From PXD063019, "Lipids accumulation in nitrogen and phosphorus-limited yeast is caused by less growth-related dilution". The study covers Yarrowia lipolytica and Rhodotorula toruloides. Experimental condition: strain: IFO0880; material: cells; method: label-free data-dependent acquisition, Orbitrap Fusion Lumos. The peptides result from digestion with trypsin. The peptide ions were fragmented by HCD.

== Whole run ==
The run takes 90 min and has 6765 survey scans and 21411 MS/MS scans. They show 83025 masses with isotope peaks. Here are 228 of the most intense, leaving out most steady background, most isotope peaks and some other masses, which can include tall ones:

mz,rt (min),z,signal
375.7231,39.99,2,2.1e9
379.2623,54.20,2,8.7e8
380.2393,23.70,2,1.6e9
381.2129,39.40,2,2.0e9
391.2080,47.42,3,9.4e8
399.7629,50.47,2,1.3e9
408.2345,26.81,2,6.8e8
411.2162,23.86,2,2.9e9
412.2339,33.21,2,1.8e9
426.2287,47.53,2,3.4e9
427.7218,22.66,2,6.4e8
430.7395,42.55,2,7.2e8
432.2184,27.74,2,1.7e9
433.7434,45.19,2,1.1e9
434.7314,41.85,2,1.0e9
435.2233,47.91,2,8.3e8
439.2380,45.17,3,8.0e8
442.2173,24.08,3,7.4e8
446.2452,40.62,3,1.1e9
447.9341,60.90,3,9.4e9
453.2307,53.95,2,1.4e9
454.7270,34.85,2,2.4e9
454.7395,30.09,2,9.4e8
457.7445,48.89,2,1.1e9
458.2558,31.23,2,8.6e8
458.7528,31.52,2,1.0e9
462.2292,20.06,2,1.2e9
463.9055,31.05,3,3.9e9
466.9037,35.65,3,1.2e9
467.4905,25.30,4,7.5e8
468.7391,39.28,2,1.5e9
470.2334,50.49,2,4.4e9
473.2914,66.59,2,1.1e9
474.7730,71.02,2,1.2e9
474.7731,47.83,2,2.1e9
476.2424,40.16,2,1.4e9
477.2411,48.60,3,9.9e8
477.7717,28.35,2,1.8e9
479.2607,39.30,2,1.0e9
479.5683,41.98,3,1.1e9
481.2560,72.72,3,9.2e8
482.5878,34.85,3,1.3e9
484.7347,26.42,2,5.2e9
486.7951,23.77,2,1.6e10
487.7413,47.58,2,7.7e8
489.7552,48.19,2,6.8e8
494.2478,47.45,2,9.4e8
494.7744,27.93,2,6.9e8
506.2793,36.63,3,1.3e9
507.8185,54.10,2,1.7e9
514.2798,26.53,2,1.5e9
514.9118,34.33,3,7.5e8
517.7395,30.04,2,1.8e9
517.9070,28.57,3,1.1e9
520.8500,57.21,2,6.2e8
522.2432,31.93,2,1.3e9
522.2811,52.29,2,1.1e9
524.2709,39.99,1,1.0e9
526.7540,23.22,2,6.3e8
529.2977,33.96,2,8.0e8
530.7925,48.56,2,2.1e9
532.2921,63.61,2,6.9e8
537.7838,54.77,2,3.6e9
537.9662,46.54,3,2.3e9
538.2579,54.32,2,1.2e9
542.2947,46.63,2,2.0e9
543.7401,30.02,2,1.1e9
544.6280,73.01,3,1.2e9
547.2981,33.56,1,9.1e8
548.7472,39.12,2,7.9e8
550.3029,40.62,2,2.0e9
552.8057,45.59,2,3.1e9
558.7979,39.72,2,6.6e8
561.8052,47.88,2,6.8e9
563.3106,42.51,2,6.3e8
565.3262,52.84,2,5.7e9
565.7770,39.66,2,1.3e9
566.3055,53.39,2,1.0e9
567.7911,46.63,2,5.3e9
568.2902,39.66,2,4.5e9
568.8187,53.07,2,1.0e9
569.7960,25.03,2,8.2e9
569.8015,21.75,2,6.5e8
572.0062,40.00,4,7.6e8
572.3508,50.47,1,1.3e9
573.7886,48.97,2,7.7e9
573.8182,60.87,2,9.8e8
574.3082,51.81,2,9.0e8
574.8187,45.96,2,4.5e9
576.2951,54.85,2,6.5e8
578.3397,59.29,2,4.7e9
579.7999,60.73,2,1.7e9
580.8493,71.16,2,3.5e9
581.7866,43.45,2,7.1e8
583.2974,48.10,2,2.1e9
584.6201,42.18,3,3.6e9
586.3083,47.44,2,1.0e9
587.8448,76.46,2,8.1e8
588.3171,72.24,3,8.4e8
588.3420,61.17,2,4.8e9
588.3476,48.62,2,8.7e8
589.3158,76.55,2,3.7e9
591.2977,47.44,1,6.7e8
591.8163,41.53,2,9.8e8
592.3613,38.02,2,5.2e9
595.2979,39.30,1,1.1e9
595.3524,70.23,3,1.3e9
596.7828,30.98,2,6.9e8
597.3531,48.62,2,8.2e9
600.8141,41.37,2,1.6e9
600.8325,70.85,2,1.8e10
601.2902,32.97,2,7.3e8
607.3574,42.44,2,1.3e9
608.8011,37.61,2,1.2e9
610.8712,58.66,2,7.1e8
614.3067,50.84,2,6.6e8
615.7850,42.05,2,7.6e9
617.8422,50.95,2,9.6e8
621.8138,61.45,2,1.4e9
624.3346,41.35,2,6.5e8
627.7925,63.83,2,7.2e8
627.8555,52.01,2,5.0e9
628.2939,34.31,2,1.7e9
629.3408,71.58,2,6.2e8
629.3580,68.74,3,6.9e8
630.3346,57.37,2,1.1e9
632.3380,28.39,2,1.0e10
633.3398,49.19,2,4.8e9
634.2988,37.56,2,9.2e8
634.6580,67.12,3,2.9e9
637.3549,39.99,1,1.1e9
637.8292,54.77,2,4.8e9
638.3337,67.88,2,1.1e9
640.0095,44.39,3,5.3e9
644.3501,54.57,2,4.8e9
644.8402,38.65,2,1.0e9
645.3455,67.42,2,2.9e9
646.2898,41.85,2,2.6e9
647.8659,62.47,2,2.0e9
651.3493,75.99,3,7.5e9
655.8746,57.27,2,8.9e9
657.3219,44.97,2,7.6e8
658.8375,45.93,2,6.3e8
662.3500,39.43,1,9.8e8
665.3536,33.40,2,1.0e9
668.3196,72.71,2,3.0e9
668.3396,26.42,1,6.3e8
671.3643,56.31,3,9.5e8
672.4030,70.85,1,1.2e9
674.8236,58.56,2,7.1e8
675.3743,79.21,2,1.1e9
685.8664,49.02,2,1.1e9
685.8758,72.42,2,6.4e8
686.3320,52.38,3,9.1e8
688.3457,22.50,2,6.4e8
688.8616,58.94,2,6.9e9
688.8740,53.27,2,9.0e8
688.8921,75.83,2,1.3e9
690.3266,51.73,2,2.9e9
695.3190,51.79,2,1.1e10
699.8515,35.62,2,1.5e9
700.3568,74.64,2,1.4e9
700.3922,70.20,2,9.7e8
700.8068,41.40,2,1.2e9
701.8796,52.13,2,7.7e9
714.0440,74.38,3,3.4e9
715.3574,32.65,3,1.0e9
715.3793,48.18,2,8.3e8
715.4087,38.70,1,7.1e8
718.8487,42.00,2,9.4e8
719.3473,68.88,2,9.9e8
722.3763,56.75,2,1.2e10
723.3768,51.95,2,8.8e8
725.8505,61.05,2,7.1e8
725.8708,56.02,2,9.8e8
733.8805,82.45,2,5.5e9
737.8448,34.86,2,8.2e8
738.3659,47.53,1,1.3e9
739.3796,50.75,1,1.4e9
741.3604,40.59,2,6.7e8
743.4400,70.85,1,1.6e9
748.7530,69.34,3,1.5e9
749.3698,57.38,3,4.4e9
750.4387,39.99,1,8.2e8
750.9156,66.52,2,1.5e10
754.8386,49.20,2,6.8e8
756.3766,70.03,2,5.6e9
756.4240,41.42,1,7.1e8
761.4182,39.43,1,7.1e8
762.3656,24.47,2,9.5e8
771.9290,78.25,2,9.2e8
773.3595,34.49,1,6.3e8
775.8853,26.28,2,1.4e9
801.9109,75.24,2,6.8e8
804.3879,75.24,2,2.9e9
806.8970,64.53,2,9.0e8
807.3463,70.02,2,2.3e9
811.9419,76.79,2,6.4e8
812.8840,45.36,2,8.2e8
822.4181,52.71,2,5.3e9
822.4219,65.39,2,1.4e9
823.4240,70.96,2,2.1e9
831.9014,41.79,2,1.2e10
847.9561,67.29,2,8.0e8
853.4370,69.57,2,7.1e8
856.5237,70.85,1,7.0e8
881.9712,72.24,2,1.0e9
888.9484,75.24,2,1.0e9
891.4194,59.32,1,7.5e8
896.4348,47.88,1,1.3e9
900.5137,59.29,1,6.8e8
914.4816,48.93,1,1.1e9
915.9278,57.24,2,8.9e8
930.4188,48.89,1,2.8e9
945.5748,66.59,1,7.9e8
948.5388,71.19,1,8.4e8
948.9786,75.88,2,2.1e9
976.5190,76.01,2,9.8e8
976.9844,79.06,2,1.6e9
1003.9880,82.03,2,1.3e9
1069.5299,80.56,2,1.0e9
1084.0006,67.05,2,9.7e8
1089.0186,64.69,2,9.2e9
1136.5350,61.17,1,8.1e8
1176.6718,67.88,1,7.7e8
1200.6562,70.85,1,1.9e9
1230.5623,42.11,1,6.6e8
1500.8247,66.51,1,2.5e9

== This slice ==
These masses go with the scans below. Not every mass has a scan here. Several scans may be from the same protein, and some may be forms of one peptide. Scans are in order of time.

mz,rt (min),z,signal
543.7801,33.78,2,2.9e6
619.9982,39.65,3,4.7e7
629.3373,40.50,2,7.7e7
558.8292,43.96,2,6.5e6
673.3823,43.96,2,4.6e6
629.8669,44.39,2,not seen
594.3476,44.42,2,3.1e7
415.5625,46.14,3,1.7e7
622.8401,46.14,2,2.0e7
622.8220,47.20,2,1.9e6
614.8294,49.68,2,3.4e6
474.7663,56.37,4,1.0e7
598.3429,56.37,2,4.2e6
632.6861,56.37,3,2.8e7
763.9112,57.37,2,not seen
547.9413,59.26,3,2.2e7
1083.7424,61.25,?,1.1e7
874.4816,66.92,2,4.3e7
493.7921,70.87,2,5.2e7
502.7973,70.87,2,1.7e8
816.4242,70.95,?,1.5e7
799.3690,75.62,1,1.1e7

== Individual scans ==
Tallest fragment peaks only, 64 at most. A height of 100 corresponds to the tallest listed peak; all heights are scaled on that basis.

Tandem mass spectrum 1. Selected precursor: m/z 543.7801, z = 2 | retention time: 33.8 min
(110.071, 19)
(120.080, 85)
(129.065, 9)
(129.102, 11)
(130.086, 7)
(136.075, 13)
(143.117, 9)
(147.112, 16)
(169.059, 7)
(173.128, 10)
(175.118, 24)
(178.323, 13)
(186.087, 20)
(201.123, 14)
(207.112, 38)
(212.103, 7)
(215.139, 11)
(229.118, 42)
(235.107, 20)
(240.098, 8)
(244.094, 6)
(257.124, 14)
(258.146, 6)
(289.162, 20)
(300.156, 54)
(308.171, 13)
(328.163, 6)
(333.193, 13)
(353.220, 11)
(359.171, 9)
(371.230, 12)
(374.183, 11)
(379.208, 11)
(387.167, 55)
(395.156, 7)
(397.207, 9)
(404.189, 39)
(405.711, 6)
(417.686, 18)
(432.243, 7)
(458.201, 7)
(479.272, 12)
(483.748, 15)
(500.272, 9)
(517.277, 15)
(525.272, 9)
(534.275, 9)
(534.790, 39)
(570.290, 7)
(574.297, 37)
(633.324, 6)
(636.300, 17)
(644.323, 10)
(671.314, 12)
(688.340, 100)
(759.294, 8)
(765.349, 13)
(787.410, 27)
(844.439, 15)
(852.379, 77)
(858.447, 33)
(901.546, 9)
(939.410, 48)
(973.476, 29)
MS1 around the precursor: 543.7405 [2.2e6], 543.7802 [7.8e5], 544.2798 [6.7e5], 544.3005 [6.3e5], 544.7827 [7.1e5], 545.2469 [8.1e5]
Ion assignments: none made
ID: no confident match

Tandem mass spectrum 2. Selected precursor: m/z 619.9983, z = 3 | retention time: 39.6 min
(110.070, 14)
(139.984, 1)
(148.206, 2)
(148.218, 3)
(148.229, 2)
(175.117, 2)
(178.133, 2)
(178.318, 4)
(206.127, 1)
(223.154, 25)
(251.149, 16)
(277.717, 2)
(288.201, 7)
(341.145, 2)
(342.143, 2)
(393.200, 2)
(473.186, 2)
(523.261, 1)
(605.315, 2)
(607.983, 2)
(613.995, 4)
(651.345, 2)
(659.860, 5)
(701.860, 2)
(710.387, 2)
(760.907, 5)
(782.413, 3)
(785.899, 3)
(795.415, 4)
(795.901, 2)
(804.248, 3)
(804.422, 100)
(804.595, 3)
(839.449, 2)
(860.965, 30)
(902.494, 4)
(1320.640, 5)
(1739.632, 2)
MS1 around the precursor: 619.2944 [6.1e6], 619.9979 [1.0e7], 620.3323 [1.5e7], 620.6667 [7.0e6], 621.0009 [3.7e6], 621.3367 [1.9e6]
Ion assignments: y1 +R 175.117, y2 +L 288.201, y5 +TSE 605.315, y8 +PIS 902.494, y11^2 +PYR 659.860, y12^2 +T 710.387, y13^2 +T 760.907, y14^2 +S 804.422, y15^2 +I 860.965, b2 +HI 251.149, b14^2 785.899, y11-NH3^2 651.345, y12-NH3^2 701.860, y14-H2O^2 795.415, y14-NH3^2 795.901, a2 223.154, p-H2O^3 613.995, H immonium 110.070
ID: HISTTPYRPISTSELR (99%)
From: BY PROTMAP: gi|472585840|gb|EMS23382.1| Haloacid dehalogenase-like hydrolase [Rhodosporidium toruloides NP11] gi|647395766|emb|CDR37451.1| RHTO0S02e15016g1_1 [Rhodosporidium toruloides] (FGENESH: predicted gene_5.45, A0A0K3CA59)

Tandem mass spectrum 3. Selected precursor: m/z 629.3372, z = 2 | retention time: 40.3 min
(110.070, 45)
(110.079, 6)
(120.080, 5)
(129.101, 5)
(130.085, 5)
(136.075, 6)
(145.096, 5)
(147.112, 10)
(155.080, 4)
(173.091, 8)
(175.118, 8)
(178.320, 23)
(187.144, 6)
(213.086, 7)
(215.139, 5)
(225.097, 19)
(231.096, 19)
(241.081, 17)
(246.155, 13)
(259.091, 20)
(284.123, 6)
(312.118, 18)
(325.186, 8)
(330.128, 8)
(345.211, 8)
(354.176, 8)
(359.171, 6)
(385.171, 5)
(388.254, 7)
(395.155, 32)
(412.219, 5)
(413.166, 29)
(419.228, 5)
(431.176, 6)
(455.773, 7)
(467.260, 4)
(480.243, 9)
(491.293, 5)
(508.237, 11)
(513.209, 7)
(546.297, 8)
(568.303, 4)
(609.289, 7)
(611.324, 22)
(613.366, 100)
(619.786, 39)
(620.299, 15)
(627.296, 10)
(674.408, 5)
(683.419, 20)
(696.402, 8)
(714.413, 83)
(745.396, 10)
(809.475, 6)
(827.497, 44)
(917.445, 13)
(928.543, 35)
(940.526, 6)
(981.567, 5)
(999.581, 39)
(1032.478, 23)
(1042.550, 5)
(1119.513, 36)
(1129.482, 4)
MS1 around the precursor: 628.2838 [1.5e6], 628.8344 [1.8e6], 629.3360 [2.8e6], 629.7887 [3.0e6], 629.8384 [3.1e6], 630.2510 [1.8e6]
Ion assignments: y1 +K 147.112, y3 +QL 388.254, y5 +PQ 613.366, y6 +T 714.413, y7 +L 827.497, y8 +T 928.543, y9 +A 999.581, b2 +EE 259.091, b3 +A 330.128, b4 +T 431.176, y1-H2O 129.101, y1-NH3 130.085, y6-H2O 696.402, y8-H2O^2 455.773, y9-H2O 981.567, y9-H2O^2 491.293, b2-H2O 241.081, b3-H2O 312.118, b4-H2O 413.166, b6-H2O 627.296, a2 231.096, int. AT-CO 145.096, int. AT-H2O 155.080, int. AT 173.091, int. TL-CO 187.144, int. TL 215.139, int. PQQ 354.176, int. PQQL 467.260
ID: EEATLTPQQLK (99%)
From: RHTO0S29e01200g1_1 (RHTO0S_29e01200g, A0A061BI74)

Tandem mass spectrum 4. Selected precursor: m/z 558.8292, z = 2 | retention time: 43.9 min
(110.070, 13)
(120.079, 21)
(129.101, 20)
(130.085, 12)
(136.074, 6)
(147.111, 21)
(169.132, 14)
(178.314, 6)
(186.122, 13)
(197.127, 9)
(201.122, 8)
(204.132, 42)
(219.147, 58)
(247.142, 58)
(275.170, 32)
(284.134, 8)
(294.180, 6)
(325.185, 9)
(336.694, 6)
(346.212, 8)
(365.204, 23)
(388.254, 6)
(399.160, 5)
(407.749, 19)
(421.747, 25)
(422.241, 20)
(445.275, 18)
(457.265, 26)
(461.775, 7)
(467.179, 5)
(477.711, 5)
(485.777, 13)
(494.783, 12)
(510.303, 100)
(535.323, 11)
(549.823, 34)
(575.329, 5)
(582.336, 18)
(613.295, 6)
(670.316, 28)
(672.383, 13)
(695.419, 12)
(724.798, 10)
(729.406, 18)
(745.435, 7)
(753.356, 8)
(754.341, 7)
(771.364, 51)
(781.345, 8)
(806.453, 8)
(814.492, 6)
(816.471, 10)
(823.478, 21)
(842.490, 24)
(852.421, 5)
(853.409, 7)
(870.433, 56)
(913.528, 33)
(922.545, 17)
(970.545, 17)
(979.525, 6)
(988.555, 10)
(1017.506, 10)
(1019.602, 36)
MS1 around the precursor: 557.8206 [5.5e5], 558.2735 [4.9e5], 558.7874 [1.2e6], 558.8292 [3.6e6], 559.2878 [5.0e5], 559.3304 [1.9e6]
Ion assignments: y1 +K 147.111, y2 +G 204.132, y3 +A 275.170, y4 +L 388.254, y5 +G 445.275, y6 +H 582.336, y7 +L 695.419, y8 +Q 823.478, y9 +V 922.545, y9^2 461.775, y10 +P 1019.602, y10^2 510.303, b3 +PPV 294.180, b4 +Q 422.241, b5 +L 535.323, b6 +H 672.383, b6^2 336.694, b7 +G 729.406, b7^2 365.204, b8 +L 842.490, b8^2 421.747, b9 +A 913.528, b9^2 457.265, b10 +G 970.545, b10^2 485.777, y1-H2O 129.101, y1-NH3 130.085, y2-H2O 186.122, y8-NH3 806.453, a8 814.492, p-H2O^2 549.823, int. PV-CO 169.132, int. PV 197.127, int. PVQ 325.185, int. PVQLH 575.329, H immonium 110.070
ID: PPVQLHGLAGK (99%)
From: ATP synthase subunit 5, mitochondrial (RHTO0S_06e10308g, A0A061AY40)

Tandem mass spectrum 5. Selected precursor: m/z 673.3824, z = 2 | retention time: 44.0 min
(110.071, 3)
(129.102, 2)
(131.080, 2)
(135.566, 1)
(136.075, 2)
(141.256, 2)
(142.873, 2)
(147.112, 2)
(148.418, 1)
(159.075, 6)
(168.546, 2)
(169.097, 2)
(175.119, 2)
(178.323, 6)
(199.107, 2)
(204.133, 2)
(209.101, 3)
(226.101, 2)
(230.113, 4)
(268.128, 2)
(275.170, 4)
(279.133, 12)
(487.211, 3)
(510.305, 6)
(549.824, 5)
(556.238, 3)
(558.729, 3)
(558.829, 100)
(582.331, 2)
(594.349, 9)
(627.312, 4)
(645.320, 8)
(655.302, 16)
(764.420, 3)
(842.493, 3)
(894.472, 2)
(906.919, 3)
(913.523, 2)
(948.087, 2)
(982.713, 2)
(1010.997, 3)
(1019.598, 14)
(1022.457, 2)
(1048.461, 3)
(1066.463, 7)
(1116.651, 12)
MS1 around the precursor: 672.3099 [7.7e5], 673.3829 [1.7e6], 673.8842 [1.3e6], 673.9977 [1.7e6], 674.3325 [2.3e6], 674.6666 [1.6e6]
Against scan 4, the neutral mass is about 229.11 Da heavier. The two peak together, so the shorter may have broken off the longer in the ion source. Shared peaks include that scan's y1, y2, y3, y6, y10 and y10^2. Shifted by that mass: scan 4's b5 to 764.420 (b8 here).
Ion assignments: y1 +K 147.112, y2 +G 204.133, y3 +A 275.170, y6 +HGL 582.331, y10 1019.598, y10^2 510.305, y11 +P 1116.651, y11^2 558.829, y12^2 +A 594.349, b2 +SA 159.075, b3 +A 230.113, b8 764.420, y1-H2O 129.102, a2 131.080, int. AP 169.097, H immonium 110.071
ID: SAAPPVQLHGLAGK (99%)
From: ATP synthase subunit 5, mitochondrial (RHTO0S_06e10308g, A0A061AY40)

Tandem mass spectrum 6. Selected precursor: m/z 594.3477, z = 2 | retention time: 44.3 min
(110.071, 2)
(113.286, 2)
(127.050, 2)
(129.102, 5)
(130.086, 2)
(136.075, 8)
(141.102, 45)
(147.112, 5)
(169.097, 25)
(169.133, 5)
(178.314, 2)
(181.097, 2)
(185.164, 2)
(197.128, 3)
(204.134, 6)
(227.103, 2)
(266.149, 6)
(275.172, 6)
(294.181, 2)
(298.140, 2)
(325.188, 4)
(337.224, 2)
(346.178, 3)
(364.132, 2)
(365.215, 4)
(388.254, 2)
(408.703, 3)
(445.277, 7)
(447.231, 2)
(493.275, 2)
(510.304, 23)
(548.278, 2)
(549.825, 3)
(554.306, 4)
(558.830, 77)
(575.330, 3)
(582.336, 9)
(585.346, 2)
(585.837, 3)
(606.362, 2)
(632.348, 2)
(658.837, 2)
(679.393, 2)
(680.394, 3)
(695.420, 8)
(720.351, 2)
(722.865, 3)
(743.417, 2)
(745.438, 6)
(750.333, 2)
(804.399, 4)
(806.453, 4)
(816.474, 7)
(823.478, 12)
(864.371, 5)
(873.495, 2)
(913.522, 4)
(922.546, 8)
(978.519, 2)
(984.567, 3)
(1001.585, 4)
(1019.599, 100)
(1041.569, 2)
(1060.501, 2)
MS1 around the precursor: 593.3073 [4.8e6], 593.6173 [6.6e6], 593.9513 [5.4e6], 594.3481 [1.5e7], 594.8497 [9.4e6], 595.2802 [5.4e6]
Compared with scan 4, the neutral mass is about 71.04 Da heavier. Shared peaks include scan 4's y4, y5, y6, y7, y8, y9, y10 and y10^2. Moved by the same mass: that scan's b3 to 365.215 (b4 here), b4 to 493.275 (b5 here), b5 to 606.362 (b6 here), b6 to 743.417 (b7 here), b8 to 913.522 (b9 here).
Ion assignments: y1 +K 147.112, y2 +G 204.134, y3 +A 275.172, y4 +L 388.254, y5 +G 445.277, y6 +H 582.336, y7 +L 695.420, y8 +Q 823.478, y9 +V 922.546, y10 +P 1019.599, y10^2 510.304, y11^2 +P 558.830, b2 +AP 169.097, b3 +P 266.149, b4 +V 365.215, b5 +Q 493.275, b6 +L 606.362, b7 +H 743.417, b9 +GL 913.522, b10 +A 984.567, b11 +G 1041.569, y1-H2O 129.102, y1-NH3 130.086, y8-NH3 806.453, a2 141.102, a4 337.224, p-H2O^2 585.346, p-NH3^2 585.837, int. PV-CO 169.133, int. PV 197.128, int. PPV 294.181, int. PVQ 325.188, int. PVQLH 575.330, int. PVQLHG 632.348, H immonium 110.071
ID: APPVQLHGLAGK (99%)
From: ATP synthase subunit 5, mitochondrial (RHTO0S_06e10308g, A0A061AY40)

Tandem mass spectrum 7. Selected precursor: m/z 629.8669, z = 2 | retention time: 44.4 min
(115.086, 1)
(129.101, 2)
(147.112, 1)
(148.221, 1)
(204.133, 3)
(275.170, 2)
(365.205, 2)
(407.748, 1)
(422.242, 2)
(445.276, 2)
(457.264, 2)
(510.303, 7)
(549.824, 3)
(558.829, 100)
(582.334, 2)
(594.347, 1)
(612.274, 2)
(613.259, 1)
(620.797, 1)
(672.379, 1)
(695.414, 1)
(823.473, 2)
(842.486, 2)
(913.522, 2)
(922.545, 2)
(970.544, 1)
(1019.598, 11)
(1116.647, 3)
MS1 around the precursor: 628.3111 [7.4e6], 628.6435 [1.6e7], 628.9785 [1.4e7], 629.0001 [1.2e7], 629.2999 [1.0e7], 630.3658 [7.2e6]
Relative to scan 6, the neutral mass is about 71.04 Da heavier. The peaks in common include that scan's y5, y6, y7, y8, y9, y10, y10^2 and y11^2.
Ion assignments: y1 +K 147.112, y2 +G 204.133, y3 +A 275.170, y5 +GL 445.276, y6 +H 582.334, y7 +L 695.414, y8 +Q 823.473, y9 +V 922.545, y10 +P 1019.598, y10^2 510.303, y11 +P 1116.647, y11^2 558.829, y12^2 +A 594.347, y1-H2O 129.101, a2 115.086, int. PPVQ 422.242, int. PPVQLH 672.379
ID: AAPPVQLHGLAGK (99%)
From: ATP synthase subunit 5, mitochondrial (RHTO0S_06e10308g, A0A061AY40)

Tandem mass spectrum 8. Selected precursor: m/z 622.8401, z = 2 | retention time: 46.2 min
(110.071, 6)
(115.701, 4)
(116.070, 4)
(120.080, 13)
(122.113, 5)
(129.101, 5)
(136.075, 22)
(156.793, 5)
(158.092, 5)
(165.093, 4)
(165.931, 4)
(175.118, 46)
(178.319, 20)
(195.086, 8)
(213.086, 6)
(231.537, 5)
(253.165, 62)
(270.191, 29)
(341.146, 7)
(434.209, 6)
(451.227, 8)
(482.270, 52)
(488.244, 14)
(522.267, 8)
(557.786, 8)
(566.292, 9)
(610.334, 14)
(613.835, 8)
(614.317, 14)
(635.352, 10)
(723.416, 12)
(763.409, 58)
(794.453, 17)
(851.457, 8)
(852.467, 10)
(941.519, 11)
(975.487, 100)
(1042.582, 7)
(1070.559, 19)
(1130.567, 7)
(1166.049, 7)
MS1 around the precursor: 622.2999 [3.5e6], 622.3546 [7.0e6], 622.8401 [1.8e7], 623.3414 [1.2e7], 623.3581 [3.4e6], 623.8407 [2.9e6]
Ion assignments: y1 +R 175.118, y3 +FE 451.227, y4 +A 522.267, y5 +L 635.352, y6 +Q 763.409, y8 +PD 975.487, y8^2 488.244, y9^2 +R 566.292, b2 +LR 270.191, b4 +PD 482.270, b5 +Q 610.334, b6 +L 723.416, b7 +A 794.453, b8 +F 941.519, b9 +E 1070.559, y1-NH3 158.092, y3-NH3 434.209, y9-NH3^2 557.786, b2-NH3 253.165, p-H2O^2 613.835, p-NH3^2 614.317, int. PD 213.086, int. PDQ 341.146, F immonium 120.080
ID: LRPDQLAFER (99%)
From: BY PROTMAP: gi|472585030|gb|EMS22596.1| oxysterol-binding protein [Rhodosporidium toruloides NP11] gi|647403349|emb|CDR49477.1| RHTO0S27e00518g1_1 [Rhodosporidium toruloides] (FGENESH: predicted gene_6.32, A0A0K3CBX3)

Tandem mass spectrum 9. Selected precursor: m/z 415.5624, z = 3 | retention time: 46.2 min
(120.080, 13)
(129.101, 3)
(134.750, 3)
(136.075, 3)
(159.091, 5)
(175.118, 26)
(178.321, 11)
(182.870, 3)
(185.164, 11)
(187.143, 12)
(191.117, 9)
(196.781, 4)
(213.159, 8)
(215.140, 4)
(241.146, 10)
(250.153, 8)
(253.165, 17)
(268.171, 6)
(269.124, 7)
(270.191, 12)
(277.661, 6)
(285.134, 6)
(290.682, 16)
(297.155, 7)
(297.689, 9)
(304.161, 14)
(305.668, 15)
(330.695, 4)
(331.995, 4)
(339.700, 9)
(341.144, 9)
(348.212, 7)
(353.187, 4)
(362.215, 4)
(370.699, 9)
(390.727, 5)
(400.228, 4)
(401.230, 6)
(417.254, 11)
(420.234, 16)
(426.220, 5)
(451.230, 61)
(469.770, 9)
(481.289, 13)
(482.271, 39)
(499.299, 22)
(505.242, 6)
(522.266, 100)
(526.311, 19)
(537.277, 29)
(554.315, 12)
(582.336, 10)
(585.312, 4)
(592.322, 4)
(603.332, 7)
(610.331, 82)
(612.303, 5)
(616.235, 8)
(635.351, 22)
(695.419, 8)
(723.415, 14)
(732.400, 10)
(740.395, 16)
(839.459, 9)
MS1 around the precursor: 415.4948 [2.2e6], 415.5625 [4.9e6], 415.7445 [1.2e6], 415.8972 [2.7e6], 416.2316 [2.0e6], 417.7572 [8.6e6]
The same neutral mass as scan 8, at another charge and at about the same time. The peaks in common include scan 8's b2, b4, b5, b6, y1, y3, y4 and y5.
Ion assignments: y1 +R 175.118, y2 +E 304.161, y3 +F 451.230, y4 +A 522.266, y5 +L 635.351, b2 +LR 270.191, b4 +PD 482.271, b5 +Q 610.331, b5^2 305.668, b6 +L 723.415, b6^2 362.215, y4-NH3 505.242, b2-NH3 253.165, b5-H2O 592.322, b5-NH3^2 297.155, a5 582.336, a6 695.419, int. PDQ 341.144, F immonium 120.080
ID: LRPDQLAFER (99%)
From: BY PROTMAP: gi|472585030|gb|EMS22596.1| oxysterol-binding protein [Rhodosporidium toruloides NP11] gi|647403349|emb|CDR49477.1| RHTO0S27e00518g1_1 [Rhodosporidium toruloides] (FGENESH: predicted gene_6.32, A0A0K3CBX3)

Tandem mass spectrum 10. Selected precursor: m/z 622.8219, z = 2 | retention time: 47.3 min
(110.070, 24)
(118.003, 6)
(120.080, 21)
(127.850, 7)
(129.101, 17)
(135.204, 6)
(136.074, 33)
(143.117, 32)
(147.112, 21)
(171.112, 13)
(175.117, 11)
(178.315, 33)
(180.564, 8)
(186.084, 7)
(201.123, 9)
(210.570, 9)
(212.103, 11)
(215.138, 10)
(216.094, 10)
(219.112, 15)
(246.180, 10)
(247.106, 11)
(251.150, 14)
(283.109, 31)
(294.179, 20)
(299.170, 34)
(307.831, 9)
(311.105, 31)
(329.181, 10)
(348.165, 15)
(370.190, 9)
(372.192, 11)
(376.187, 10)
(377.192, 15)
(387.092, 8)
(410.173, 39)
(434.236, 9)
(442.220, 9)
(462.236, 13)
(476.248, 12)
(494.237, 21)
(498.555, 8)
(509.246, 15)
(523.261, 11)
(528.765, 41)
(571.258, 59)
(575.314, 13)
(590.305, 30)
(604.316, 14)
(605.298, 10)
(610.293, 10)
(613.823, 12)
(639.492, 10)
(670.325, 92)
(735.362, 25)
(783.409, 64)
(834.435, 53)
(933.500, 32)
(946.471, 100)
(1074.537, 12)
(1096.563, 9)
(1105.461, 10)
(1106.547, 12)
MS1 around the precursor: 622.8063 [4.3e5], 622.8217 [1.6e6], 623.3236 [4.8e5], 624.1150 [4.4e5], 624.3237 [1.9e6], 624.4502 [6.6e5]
Ion assignments: y1 +R 175.117, y3 +NH(+15.99) 442.220, y4 +E 571.258, y5 +V 670.325, y6 +L 783.409, y7 +Y 946.471, y8 +Q 1074.537, b2 +GL 171.112, b3 +Q 299.170, b4 +Y 462.236, b5 +L 575.314, y8-H2O^2 528.765, a2 143.117, a4 434.236, p-H2O^2 613.823, H immonium 110.070, Y immonium 136.074
ID: GLQYLVENH(+15.99)R (75%); else another sequence or form (25%)
From: Proteophosphoglycan ppg4 (FGENESH: predicted gene_5.406, A0A0K3CEM5), if the peptide is right

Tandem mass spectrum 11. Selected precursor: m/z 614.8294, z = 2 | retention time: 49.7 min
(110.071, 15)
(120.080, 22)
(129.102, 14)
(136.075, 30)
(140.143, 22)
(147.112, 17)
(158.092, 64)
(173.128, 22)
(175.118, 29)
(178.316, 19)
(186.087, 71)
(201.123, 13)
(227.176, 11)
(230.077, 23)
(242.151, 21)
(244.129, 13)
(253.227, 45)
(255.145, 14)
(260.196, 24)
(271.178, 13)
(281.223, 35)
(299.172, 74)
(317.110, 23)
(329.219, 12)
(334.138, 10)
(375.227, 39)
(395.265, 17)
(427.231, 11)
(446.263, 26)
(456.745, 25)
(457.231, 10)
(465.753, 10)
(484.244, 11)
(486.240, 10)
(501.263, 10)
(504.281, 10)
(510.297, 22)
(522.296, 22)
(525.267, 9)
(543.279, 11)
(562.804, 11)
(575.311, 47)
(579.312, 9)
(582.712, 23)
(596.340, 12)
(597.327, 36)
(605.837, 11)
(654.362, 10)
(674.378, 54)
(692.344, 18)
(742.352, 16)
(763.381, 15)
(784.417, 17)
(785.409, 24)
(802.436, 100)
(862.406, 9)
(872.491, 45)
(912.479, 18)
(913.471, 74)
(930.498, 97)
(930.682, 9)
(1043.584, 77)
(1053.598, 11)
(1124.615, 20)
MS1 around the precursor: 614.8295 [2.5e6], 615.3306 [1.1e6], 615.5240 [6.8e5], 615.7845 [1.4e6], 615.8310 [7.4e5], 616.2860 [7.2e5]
Ion assignments: y1 +K 147.112, y2 +L 260.196, y3 +D 375.227, y4 +A 446.263, y5 +E 575.311, y6 +V 674.378, y7 +Q 802.436, y8 +Q 930.498, y8^2 465.753, y9 +L 1043.584, y9^2 522.296, b2 +NA 186.087, b3 +L 299.172, b4 +Q 427.231, b6 +QV 654.362, y1-H2O 129.102, y7-H2O 784.417, y7-NH3 785.409, y8-H2O 912.479, y8-NH3 913.471, y8-H2O^2 456.745, a2 158.092, a3 271.178, p-H2O^2 605.837, int. LQ 242.151
ID: NALQQVEADLK (99%)
From: ATP synthase subunit 5, mitochondrial (RHTO0S_06e10308g, A0A061AY40)

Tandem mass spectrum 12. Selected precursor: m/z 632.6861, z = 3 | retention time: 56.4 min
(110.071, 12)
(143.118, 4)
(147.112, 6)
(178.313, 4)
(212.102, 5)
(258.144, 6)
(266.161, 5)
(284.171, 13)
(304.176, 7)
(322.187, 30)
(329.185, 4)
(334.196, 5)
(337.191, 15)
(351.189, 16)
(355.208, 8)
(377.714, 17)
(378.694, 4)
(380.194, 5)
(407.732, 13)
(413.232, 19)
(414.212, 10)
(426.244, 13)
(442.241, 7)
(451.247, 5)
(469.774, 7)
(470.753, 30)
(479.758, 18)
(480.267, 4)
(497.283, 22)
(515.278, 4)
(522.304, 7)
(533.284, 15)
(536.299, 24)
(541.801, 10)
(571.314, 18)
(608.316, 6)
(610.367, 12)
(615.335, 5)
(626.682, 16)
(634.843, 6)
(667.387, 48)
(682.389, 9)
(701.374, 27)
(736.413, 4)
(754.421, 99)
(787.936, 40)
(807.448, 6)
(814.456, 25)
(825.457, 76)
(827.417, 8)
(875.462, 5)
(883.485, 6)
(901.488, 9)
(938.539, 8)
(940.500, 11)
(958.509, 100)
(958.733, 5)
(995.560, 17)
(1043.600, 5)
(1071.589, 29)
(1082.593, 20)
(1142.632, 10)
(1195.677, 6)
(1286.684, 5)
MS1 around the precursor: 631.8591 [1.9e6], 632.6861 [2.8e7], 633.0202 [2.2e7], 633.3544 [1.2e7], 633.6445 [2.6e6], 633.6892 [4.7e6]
Ion assignments: y1 +K 147.112, y2 +H 284.171, y3 +A 355.208, y4 +A 426.244, y5 +A 497.283, y6 +L 610.367, y7 +G 667.387, y7^2 334.196, y8 +S 754.421, y8^2 377.714, y9 +A 825.457, y9^2 413.232, y10 +L 938.539, y10^2 469.774, y11 +G 995.560, y12 +S 1082.593, y12^2 541.801, y13 +L 1195.677, y15^2 +PA 682.389, y17^2 +PN 787.936, y18^3 +H 571.314, b3 +ALH 322.187, b5 +PN 533.284, b7 +PA 701.374, b7^2 351.189, b8 +L 814.456, b8^2 407.732, b9 +S 901.488, b9^2 451.247, b10 +G 958.509, b10^2 479.758, b11 +L 1071.589, b11^2 536.299, b12 +A 1142.632, b13^2 +S 615.335, b14 +G 1286.684, y2-H2O 266.161, y8-H2O 736.413, y9-H2O 807.448, b3-H2O 304.176, b9-H2O 883.485, b9-H2O^2 442.241, b10-H2O 940.500, b10-H2O^2 470.753, b14-H2O^2 634.843, a11 1043.600, p-H2O^3 626.682, int. PN 212.102, int. LSG 258.144, int. PNPA 380.194, H immonium 110.071
ID: ALHPNPALSGLASGLAAAHK (99%)
From: Glutathione synthetase (AAT19DRAFT_9929, A0A2T0A1D6)

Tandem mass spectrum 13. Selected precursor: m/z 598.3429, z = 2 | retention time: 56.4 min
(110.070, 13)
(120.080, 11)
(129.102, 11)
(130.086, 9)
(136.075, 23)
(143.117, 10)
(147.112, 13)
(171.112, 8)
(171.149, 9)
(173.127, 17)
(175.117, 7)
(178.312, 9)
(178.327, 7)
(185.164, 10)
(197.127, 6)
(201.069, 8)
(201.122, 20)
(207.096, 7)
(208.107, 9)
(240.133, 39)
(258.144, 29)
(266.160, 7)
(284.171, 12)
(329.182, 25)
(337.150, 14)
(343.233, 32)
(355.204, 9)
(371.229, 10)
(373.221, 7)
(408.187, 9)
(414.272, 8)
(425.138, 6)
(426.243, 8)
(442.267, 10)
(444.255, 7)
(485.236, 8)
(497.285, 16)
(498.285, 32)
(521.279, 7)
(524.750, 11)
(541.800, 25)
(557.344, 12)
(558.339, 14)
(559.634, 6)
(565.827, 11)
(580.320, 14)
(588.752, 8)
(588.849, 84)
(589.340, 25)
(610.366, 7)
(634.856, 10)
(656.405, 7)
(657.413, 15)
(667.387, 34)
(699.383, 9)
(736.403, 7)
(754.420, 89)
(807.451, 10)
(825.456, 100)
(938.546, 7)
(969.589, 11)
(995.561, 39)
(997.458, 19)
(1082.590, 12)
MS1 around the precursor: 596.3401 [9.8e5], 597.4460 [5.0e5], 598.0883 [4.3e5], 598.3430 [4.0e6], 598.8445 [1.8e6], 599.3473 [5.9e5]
Relative to scan 12, this peptide measures about 700.37 Da lighter. The two peak together, so the shorter may have broken off the longer in the ion source. Shared peaks include that scan's y6, y7, y8, y9, y10, y11, y12 and y12^2. Shifted by that mass: that scan's b9 to 201.122 (b2 here), b10 to 258.144 (b3 here), b11 to 371.229 (b4 here), b12 to 442.267 (b5 here).
Ion assignments: y1 +K 147.112, y2 +H 284.171, y3 +A 355.204, y4 +A 426.243, y5 +A 497.285, y6 +L 610.366, y7 +G 667.387, y8 +S 754.420, y9 +A 825.456, y10 +L 938.546, y11 +G 995.561, y11^2 498.285, y12 +S 1082.590, y12^2 541.800, b2 +LS 201.122, b3 +G 258.144, b4 +L 371.229, b5 +A 442.267, y1-H2O 129.102, y1-NH3 130.086, y2-H2O 266.160, y8-H2O 736.403, y9-H2O 807.451, b3-H2O 240.133, a2 173.127, a4 343.233, a5 414.272, p-H2O^2 589.340, int. GL-CO 143.117, int. GL 171.112, int. SGLA 329.182, H immonium 110.070
ID: LSGLASGLAAAHK (99%)
From: Glutathione synthetase (AAT19DRAFT_9929, A0A2T0A1D6)

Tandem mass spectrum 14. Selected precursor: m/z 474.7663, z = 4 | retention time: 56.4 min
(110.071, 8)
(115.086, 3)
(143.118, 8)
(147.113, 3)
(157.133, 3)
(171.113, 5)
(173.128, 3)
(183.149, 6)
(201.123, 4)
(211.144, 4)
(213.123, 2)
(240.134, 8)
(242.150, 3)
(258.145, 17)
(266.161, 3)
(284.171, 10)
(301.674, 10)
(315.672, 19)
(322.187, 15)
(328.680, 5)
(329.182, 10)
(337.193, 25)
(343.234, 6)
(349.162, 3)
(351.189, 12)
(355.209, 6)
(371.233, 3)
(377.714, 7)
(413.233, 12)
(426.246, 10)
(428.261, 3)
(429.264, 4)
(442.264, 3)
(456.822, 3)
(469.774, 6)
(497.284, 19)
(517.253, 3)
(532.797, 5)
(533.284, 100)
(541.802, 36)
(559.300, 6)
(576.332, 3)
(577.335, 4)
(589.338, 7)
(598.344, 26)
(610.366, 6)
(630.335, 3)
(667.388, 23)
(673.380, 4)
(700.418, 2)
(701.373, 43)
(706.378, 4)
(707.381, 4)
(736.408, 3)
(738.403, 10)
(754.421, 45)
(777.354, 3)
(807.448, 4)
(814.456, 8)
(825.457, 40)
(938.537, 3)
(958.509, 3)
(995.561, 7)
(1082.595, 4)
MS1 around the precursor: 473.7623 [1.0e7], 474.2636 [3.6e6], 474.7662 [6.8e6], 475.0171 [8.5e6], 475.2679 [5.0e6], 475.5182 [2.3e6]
Same neutral mass as scan 12, at another charge and at about the same time. Recurring here: that scan's y8^2, y9, y9^2, y10, y10^2, y11, y12 and y12^2.
Ion assignments: y1 +K 147.113, y2 +H 284.171, y3 +A 355.209, y4 +A 426.246, y5 +A 497.284, y6 +L 610.366, y7 +G 667.388, y8 +S 754.421, y8^2 377.714, y9 +A 825.457, y9^2 413.233, y10 +L 938.537, y10^2 469.774, y11 +G 995.561, y12 +S 1082.595, y12^2 541.802, y13^2 +L 598.344, b3 +ALH 322.187, b5 +PN 533.284, b6 +P 630.335, b6^2 315.672, b7 +A 701.373, b7^2 351.189, b8 +L 814.456, b10 +SG 958.509, y2-H2O 266.161, y8-H2O 736.408, y9-H2O 807.448, y12-H2O^2 532.797, y13-H2O^2 589.338, y15-H2O^2 673.380, a2 157.133, int. GL-CO 143.118, int. GL 171.113, int. LS-CO 173.128, int. LS 201.123, int. LSG-H2O 240.134, int. GLA 242.150, int. LSG 258.145, int. ALSG 329.182, int. HPN 349.162, H immonium 110.071
ID: ALHPNPALSGLASGLAAAHK (99%)
From: Glutathione synthetase (AAT19DRAFT_9929, A0A2T0A1D6)

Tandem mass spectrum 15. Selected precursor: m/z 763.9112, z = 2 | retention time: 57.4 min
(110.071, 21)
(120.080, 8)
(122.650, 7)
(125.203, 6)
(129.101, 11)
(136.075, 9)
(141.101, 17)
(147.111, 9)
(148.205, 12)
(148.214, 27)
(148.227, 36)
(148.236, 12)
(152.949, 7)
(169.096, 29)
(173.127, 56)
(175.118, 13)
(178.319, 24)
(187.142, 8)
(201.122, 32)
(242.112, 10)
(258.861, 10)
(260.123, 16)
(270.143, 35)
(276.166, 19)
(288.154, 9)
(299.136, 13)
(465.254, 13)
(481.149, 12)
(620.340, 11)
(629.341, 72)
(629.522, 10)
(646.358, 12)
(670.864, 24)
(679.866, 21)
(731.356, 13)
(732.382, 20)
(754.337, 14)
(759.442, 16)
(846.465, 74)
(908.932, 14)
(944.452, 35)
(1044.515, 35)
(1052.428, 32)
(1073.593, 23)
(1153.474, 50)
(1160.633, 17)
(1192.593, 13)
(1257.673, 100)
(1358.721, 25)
Ion assignments: y1 +R 175.118, y2 +T 276.166, y5 +QLE 646.358, y6 +L 759.442, y7 +S 846.465, y9 +NL 1073.593, y10 +S 1160.633, y11 +P 1257.673, y11^2 629.341, y12 +T 1358.721, y12^2 679.866, b2 +AP 169.096, b3 +T 270.143, y11-H2O^2 620.340, y12-H2O^2 670.864, a2 141.101, int. LS-CO 173.127, int. LS 201.122, int. PSN 299.136
ID: APTPSNLSLQLETR (99%)
From: Proteophosphoglycan ppg4 (AAT19DRAFT_14519, A0A2T0A8D0)

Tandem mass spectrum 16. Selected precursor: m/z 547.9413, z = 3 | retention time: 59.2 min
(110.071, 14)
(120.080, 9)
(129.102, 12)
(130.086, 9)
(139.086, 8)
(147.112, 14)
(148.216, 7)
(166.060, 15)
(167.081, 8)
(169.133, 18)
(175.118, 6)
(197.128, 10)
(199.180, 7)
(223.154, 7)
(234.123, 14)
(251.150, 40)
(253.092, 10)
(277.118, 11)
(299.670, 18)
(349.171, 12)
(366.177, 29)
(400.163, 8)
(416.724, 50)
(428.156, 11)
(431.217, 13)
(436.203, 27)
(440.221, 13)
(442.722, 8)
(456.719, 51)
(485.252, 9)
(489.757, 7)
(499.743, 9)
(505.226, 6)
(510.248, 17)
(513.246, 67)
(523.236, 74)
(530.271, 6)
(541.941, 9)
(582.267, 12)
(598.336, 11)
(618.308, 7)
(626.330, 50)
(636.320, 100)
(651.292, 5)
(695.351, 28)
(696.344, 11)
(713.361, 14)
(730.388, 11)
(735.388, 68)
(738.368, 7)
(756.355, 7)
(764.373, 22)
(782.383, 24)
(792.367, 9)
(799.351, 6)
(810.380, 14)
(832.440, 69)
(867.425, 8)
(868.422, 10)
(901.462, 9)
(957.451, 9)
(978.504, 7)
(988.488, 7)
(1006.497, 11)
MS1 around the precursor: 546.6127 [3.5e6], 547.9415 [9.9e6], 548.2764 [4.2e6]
Ion assignments: y1 +K 147.112, y3 +SD 349.171, y4 +S 436.203, y5 +S 523.236, y6 +L 636.320, y7 +V 735.388, y8 +P 832.440, y8^2 416.724, y13^2 696.344, y14^3 +H 510.248, b2 +IH 251.150, b3 +D 366.177, b4 +F 513.246, b5 +L 626.330, b6 +S 713.361, b7 +N(-17.03) 810.380, b9 +PV 1006.497, y1-H2O 129.102, y1-NH3 130.086, y5-H2O 505.226, y6-H2O 618.308, y9-NH3^2 456.719, y10-H2O^2 499.743, y14-NH3^2 756.355, b6-H2O 695.351, b7-H2O 792.367, b9-H2O 988.488, a2 223.154, a4 485.252, a5 598.336, a7 782.383, a9 978.504, p-H2O^3 541.941, int. PV-CO 169.133, int. PV 197.128, int. HD 253.092, int. HDF 400.163, H immonium 110.071, F immonium 120.080
ID: IHDFLSN(-17.03)PVLSSSDK (90%)
From: ATP synthase subunit 5, mitochondrial (RHTO0S_06e10308g, A0A061AY40)

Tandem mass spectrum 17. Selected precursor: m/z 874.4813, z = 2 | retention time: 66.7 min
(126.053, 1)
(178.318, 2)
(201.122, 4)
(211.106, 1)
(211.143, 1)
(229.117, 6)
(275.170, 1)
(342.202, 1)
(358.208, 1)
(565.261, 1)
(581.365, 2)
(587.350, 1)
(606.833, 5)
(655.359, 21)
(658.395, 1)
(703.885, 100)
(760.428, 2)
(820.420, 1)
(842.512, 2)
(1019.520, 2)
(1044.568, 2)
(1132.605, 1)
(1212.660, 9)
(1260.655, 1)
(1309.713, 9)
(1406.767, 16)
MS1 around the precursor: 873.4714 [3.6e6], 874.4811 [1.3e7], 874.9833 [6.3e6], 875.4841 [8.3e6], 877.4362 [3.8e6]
Ion assignments: y2 +QK 275.170, y5 +AQL 587.350, y8 +ALA 842.512, y10 +SD 1044.568, y12 +PA 1212.660, y12^2 606.833, y13 +P 1309.713, y13^2 655.359, y14 +P 1406.767, y14^2 703.885, y15^2 +I 760.428, b2 +EV 229.117, b3 +I 342.202, b2-H2O 211.106, a2 201.122, int. IP 211.143, int. PPPASD 565.261
ID: EVIPPPASDALAAQLQK (99%)
From: Proteophosphoglycan ppg4 (FGENESH: predicted gene_5.406, A0A0K3CEM5)

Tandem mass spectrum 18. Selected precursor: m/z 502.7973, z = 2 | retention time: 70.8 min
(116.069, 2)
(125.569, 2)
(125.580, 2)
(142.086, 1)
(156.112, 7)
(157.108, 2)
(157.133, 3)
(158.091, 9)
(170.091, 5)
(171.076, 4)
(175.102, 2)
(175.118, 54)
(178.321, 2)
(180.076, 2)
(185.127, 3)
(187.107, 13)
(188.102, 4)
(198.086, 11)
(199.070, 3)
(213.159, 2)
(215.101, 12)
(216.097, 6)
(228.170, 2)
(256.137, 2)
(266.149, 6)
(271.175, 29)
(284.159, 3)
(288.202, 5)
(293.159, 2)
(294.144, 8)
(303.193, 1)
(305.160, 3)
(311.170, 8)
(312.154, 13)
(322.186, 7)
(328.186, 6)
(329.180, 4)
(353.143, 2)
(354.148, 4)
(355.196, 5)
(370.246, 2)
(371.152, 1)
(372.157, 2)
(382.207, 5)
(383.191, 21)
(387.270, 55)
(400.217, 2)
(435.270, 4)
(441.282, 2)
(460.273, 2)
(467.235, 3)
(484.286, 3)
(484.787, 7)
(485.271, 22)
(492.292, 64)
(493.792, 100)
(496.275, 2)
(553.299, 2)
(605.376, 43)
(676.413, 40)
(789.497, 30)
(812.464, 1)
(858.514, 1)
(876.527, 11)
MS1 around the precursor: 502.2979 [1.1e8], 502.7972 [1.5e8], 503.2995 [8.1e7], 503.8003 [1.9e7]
Ion assignments: y1 +R 175.118, y2 +F 322.186, y3 +L 435.270, y4 +G 492.292, y5 +L 605.376, y5^2 303.193, y6 +A 676.413, y7 +L 789.497, y8 +S 876.527, b2 +QS 216.097, b3 +L 329.180, b4 +A 400.217, y1-H2O 157.108, y1-NH3 158.091, y2-NH3 305.160, y8-H2O 858.514, b2-H2O 198.086, b2-NH3 199.070, b3-H2O 311.170, b3-NH3 312.154, b4-H2O 382.207, b4-NH3 383.191, b5-NH3 496.275, b6-NH3 553.299, b8-H2O 812.464, a2 188.102, p-H2O^2 493.792, int. LA-CO 157.133, int. LA 185.127
ID: QSLALGLFR (99%)
From: Glutathione synthetase (AAT19DRAFT_9929, A0A2T0A1D6)

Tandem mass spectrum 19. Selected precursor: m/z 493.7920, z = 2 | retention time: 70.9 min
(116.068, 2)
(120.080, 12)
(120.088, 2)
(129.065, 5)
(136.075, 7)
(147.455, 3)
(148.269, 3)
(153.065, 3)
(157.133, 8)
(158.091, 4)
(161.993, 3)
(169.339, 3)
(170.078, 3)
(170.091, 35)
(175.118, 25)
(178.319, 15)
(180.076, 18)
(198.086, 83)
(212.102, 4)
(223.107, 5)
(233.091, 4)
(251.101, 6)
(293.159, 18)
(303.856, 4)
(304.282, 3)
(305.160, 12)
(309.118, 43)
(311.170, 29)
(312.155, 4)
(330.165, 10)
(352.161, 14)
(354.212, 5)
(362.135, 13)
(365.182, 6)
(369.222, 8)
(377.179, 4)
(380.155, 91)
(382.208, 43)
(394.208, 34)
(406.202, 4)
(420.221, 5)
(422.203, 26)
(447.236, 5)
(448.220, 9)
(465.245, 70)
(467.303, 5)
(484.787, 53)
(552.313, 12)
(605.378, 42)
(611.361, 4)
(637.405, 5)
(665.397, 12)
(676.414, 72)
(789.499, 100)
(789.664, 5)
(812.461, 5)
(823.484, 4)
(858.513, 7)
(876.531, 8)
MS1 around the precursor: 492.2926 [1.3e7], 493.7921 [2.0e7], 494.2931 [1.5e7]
Against scan 18, the neutral mass is about 18.01 Da lighter. Shared peaks include scan 18's y1, y5, y6 and y7. Shifted by that mass: scan 18's b2 to 198.086, b3 to 311.170, b4 to 382.208, y8 to 858.513.
Ion assignments: y1 +R 175.118, y5 605.378, y6 +A 676.414, y7 +L 789.499, y8 +S(-18.01) 858.513, b2 +QS(-18.01) 198.086, b3 +L 311.170, b4 +A 382.208, b6 +LG 552.313, b7 +L 665.397, b8 +F 812.461, y1-NH3 158.091, y2-NH3 305.160, b2-H2O 180.076, b3-H2O 293.159, b4-NH3 365.182, a2 170.091, a4 354.212, a7 637.405, p-H2O^2 484.787, F immonium 120.080
ID: QS(-18.01)LALGLFR (85%); else another sequence or form (15%)
From: Glutathione synthetase (AAT19DRAFT_9929, A0A2T0A1D6)

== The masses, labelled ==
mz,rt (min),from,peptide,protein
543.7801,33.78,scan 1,unknown,-
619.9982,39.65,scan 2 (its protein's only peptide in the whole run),HISTTPYRPISTSELR,BY PROTMAP: gi|472585840|gb|EMS23382.1| Haloacid dehalogenase-like hydrolase [Rhodosporidium toruloides NP11] gi|647395766|emb|CDR37451.1| RHTO0S02e15016g1_1 [Rhodosporidium toruloides] (A0A0K3CA59) (rests on one peptide)
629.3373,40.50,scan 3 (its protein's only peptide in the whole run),EEATLTPQQLK,RHTO0S29e01200g1_1 (A0A061BI74) (rests on one peptide)
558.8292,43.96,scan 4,PPVQLHGLAGK,"ATP synthase subunit 5, mitochondrial (A0A061AY40)"
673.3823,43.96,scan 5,SAAPPVQLHGLAGK,"ATP synthase subunit 5, mitochondrial (A0A061AY40)"
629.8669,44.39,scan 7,AAPPVQLHGLAGK,"ATP synthase subunit 5, mitochondrial (A0A061AY40)"
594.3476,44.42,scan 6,APPVQLHGLAGK,"ATP synthase subunit 5, mitochondrial (A0A061AY40)"
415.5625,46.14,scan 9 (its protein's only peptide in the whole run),LRPDQLAFER,BY PROTMAP: gi|472585030|gb|EMS22596.1| oxysterol-binding protein [Rhodosporidium toruloides NP11] gi|647403349|emb|CDR49477.1| RHTO0S27e00518g1_1 [Rhodosporidium toruloides] (A0A0K3CBX3) (rests on one peptide)
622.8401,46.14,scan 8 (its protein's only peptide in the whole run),LRPDQLAFER,BY PROTMAP: gi|472585030|gb|EMS22596.1| oxysterol-binding protein [Rhodosporidium toruloides NP11] gi|647403349|emb|CDR49477.1| RHTO0S27e00518g1_1 [Rhodosporidium toruloides] (A0A0K3CBX3) (rests on one peptide)
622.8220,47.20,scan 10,GLQYLVENH(+15.99)R (uncertain),"Proteophosphoglycan ppg4 (A0A0K3CEM5), if the peptide is right"
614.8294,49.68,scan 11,NALQQVEADLK,"ATP synthase subunit 5, mitochondrial (A0A061AY40)"
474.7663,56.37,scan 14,ALHPNPALSGLASGLAAAHK,Glutathione synthetase (A0A2T0A1D6)
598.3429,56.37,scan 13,LSGLASGLAAAHK,Glutathione synthetase (A0A2T0A1D6)
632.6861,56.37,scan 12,ALHPNPALSGLASGLAAAHK,Glutathione synthetase (A0A2T0A1D6)
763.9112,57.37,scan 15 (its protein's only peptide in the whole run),APTPSNLSLQLETR,Proteophosphoglycan ppg4 (A0A2T0A8D0) (rests on one peptide)
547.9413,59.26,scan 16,IHDFLSN(-17.03)PVLSSSDK,"ATP synthase subunit 5, mitochondrial (A0A061AY40)"
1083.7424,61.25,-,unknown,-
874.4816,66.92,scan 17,EVIPPPASDALAAQLQK,Proteophosphoglycan ppg4 (A0A0K3CEM5)
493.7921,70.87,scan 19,QS(-18.01)LALGLFR,Glutathione synthetase (A0A2T0A1D6)
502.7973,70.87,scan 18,QSLALGLFR,Glutathione synthetase (A0A2T0A1D6)
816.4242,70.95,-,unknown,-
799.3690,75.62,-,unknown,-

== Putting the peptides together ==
- Scans 4, 5, 6, 7, 11 and 16: 6 peptides of ATP synthase subunit 5, mitochondrial (RHTO0S_06e10308g, A0A061AY40). These scans cover residues 20-33, 46-56 and 68-82 of its 212 residues.
- Scans 12, 13, 14, 18 and 19: 3 peptides of Glutathione synthetase (AAT19DRAFT_9929, A0A2T0A1D6). These scans cover residues 116-124 and 184-203 of its 527 residues.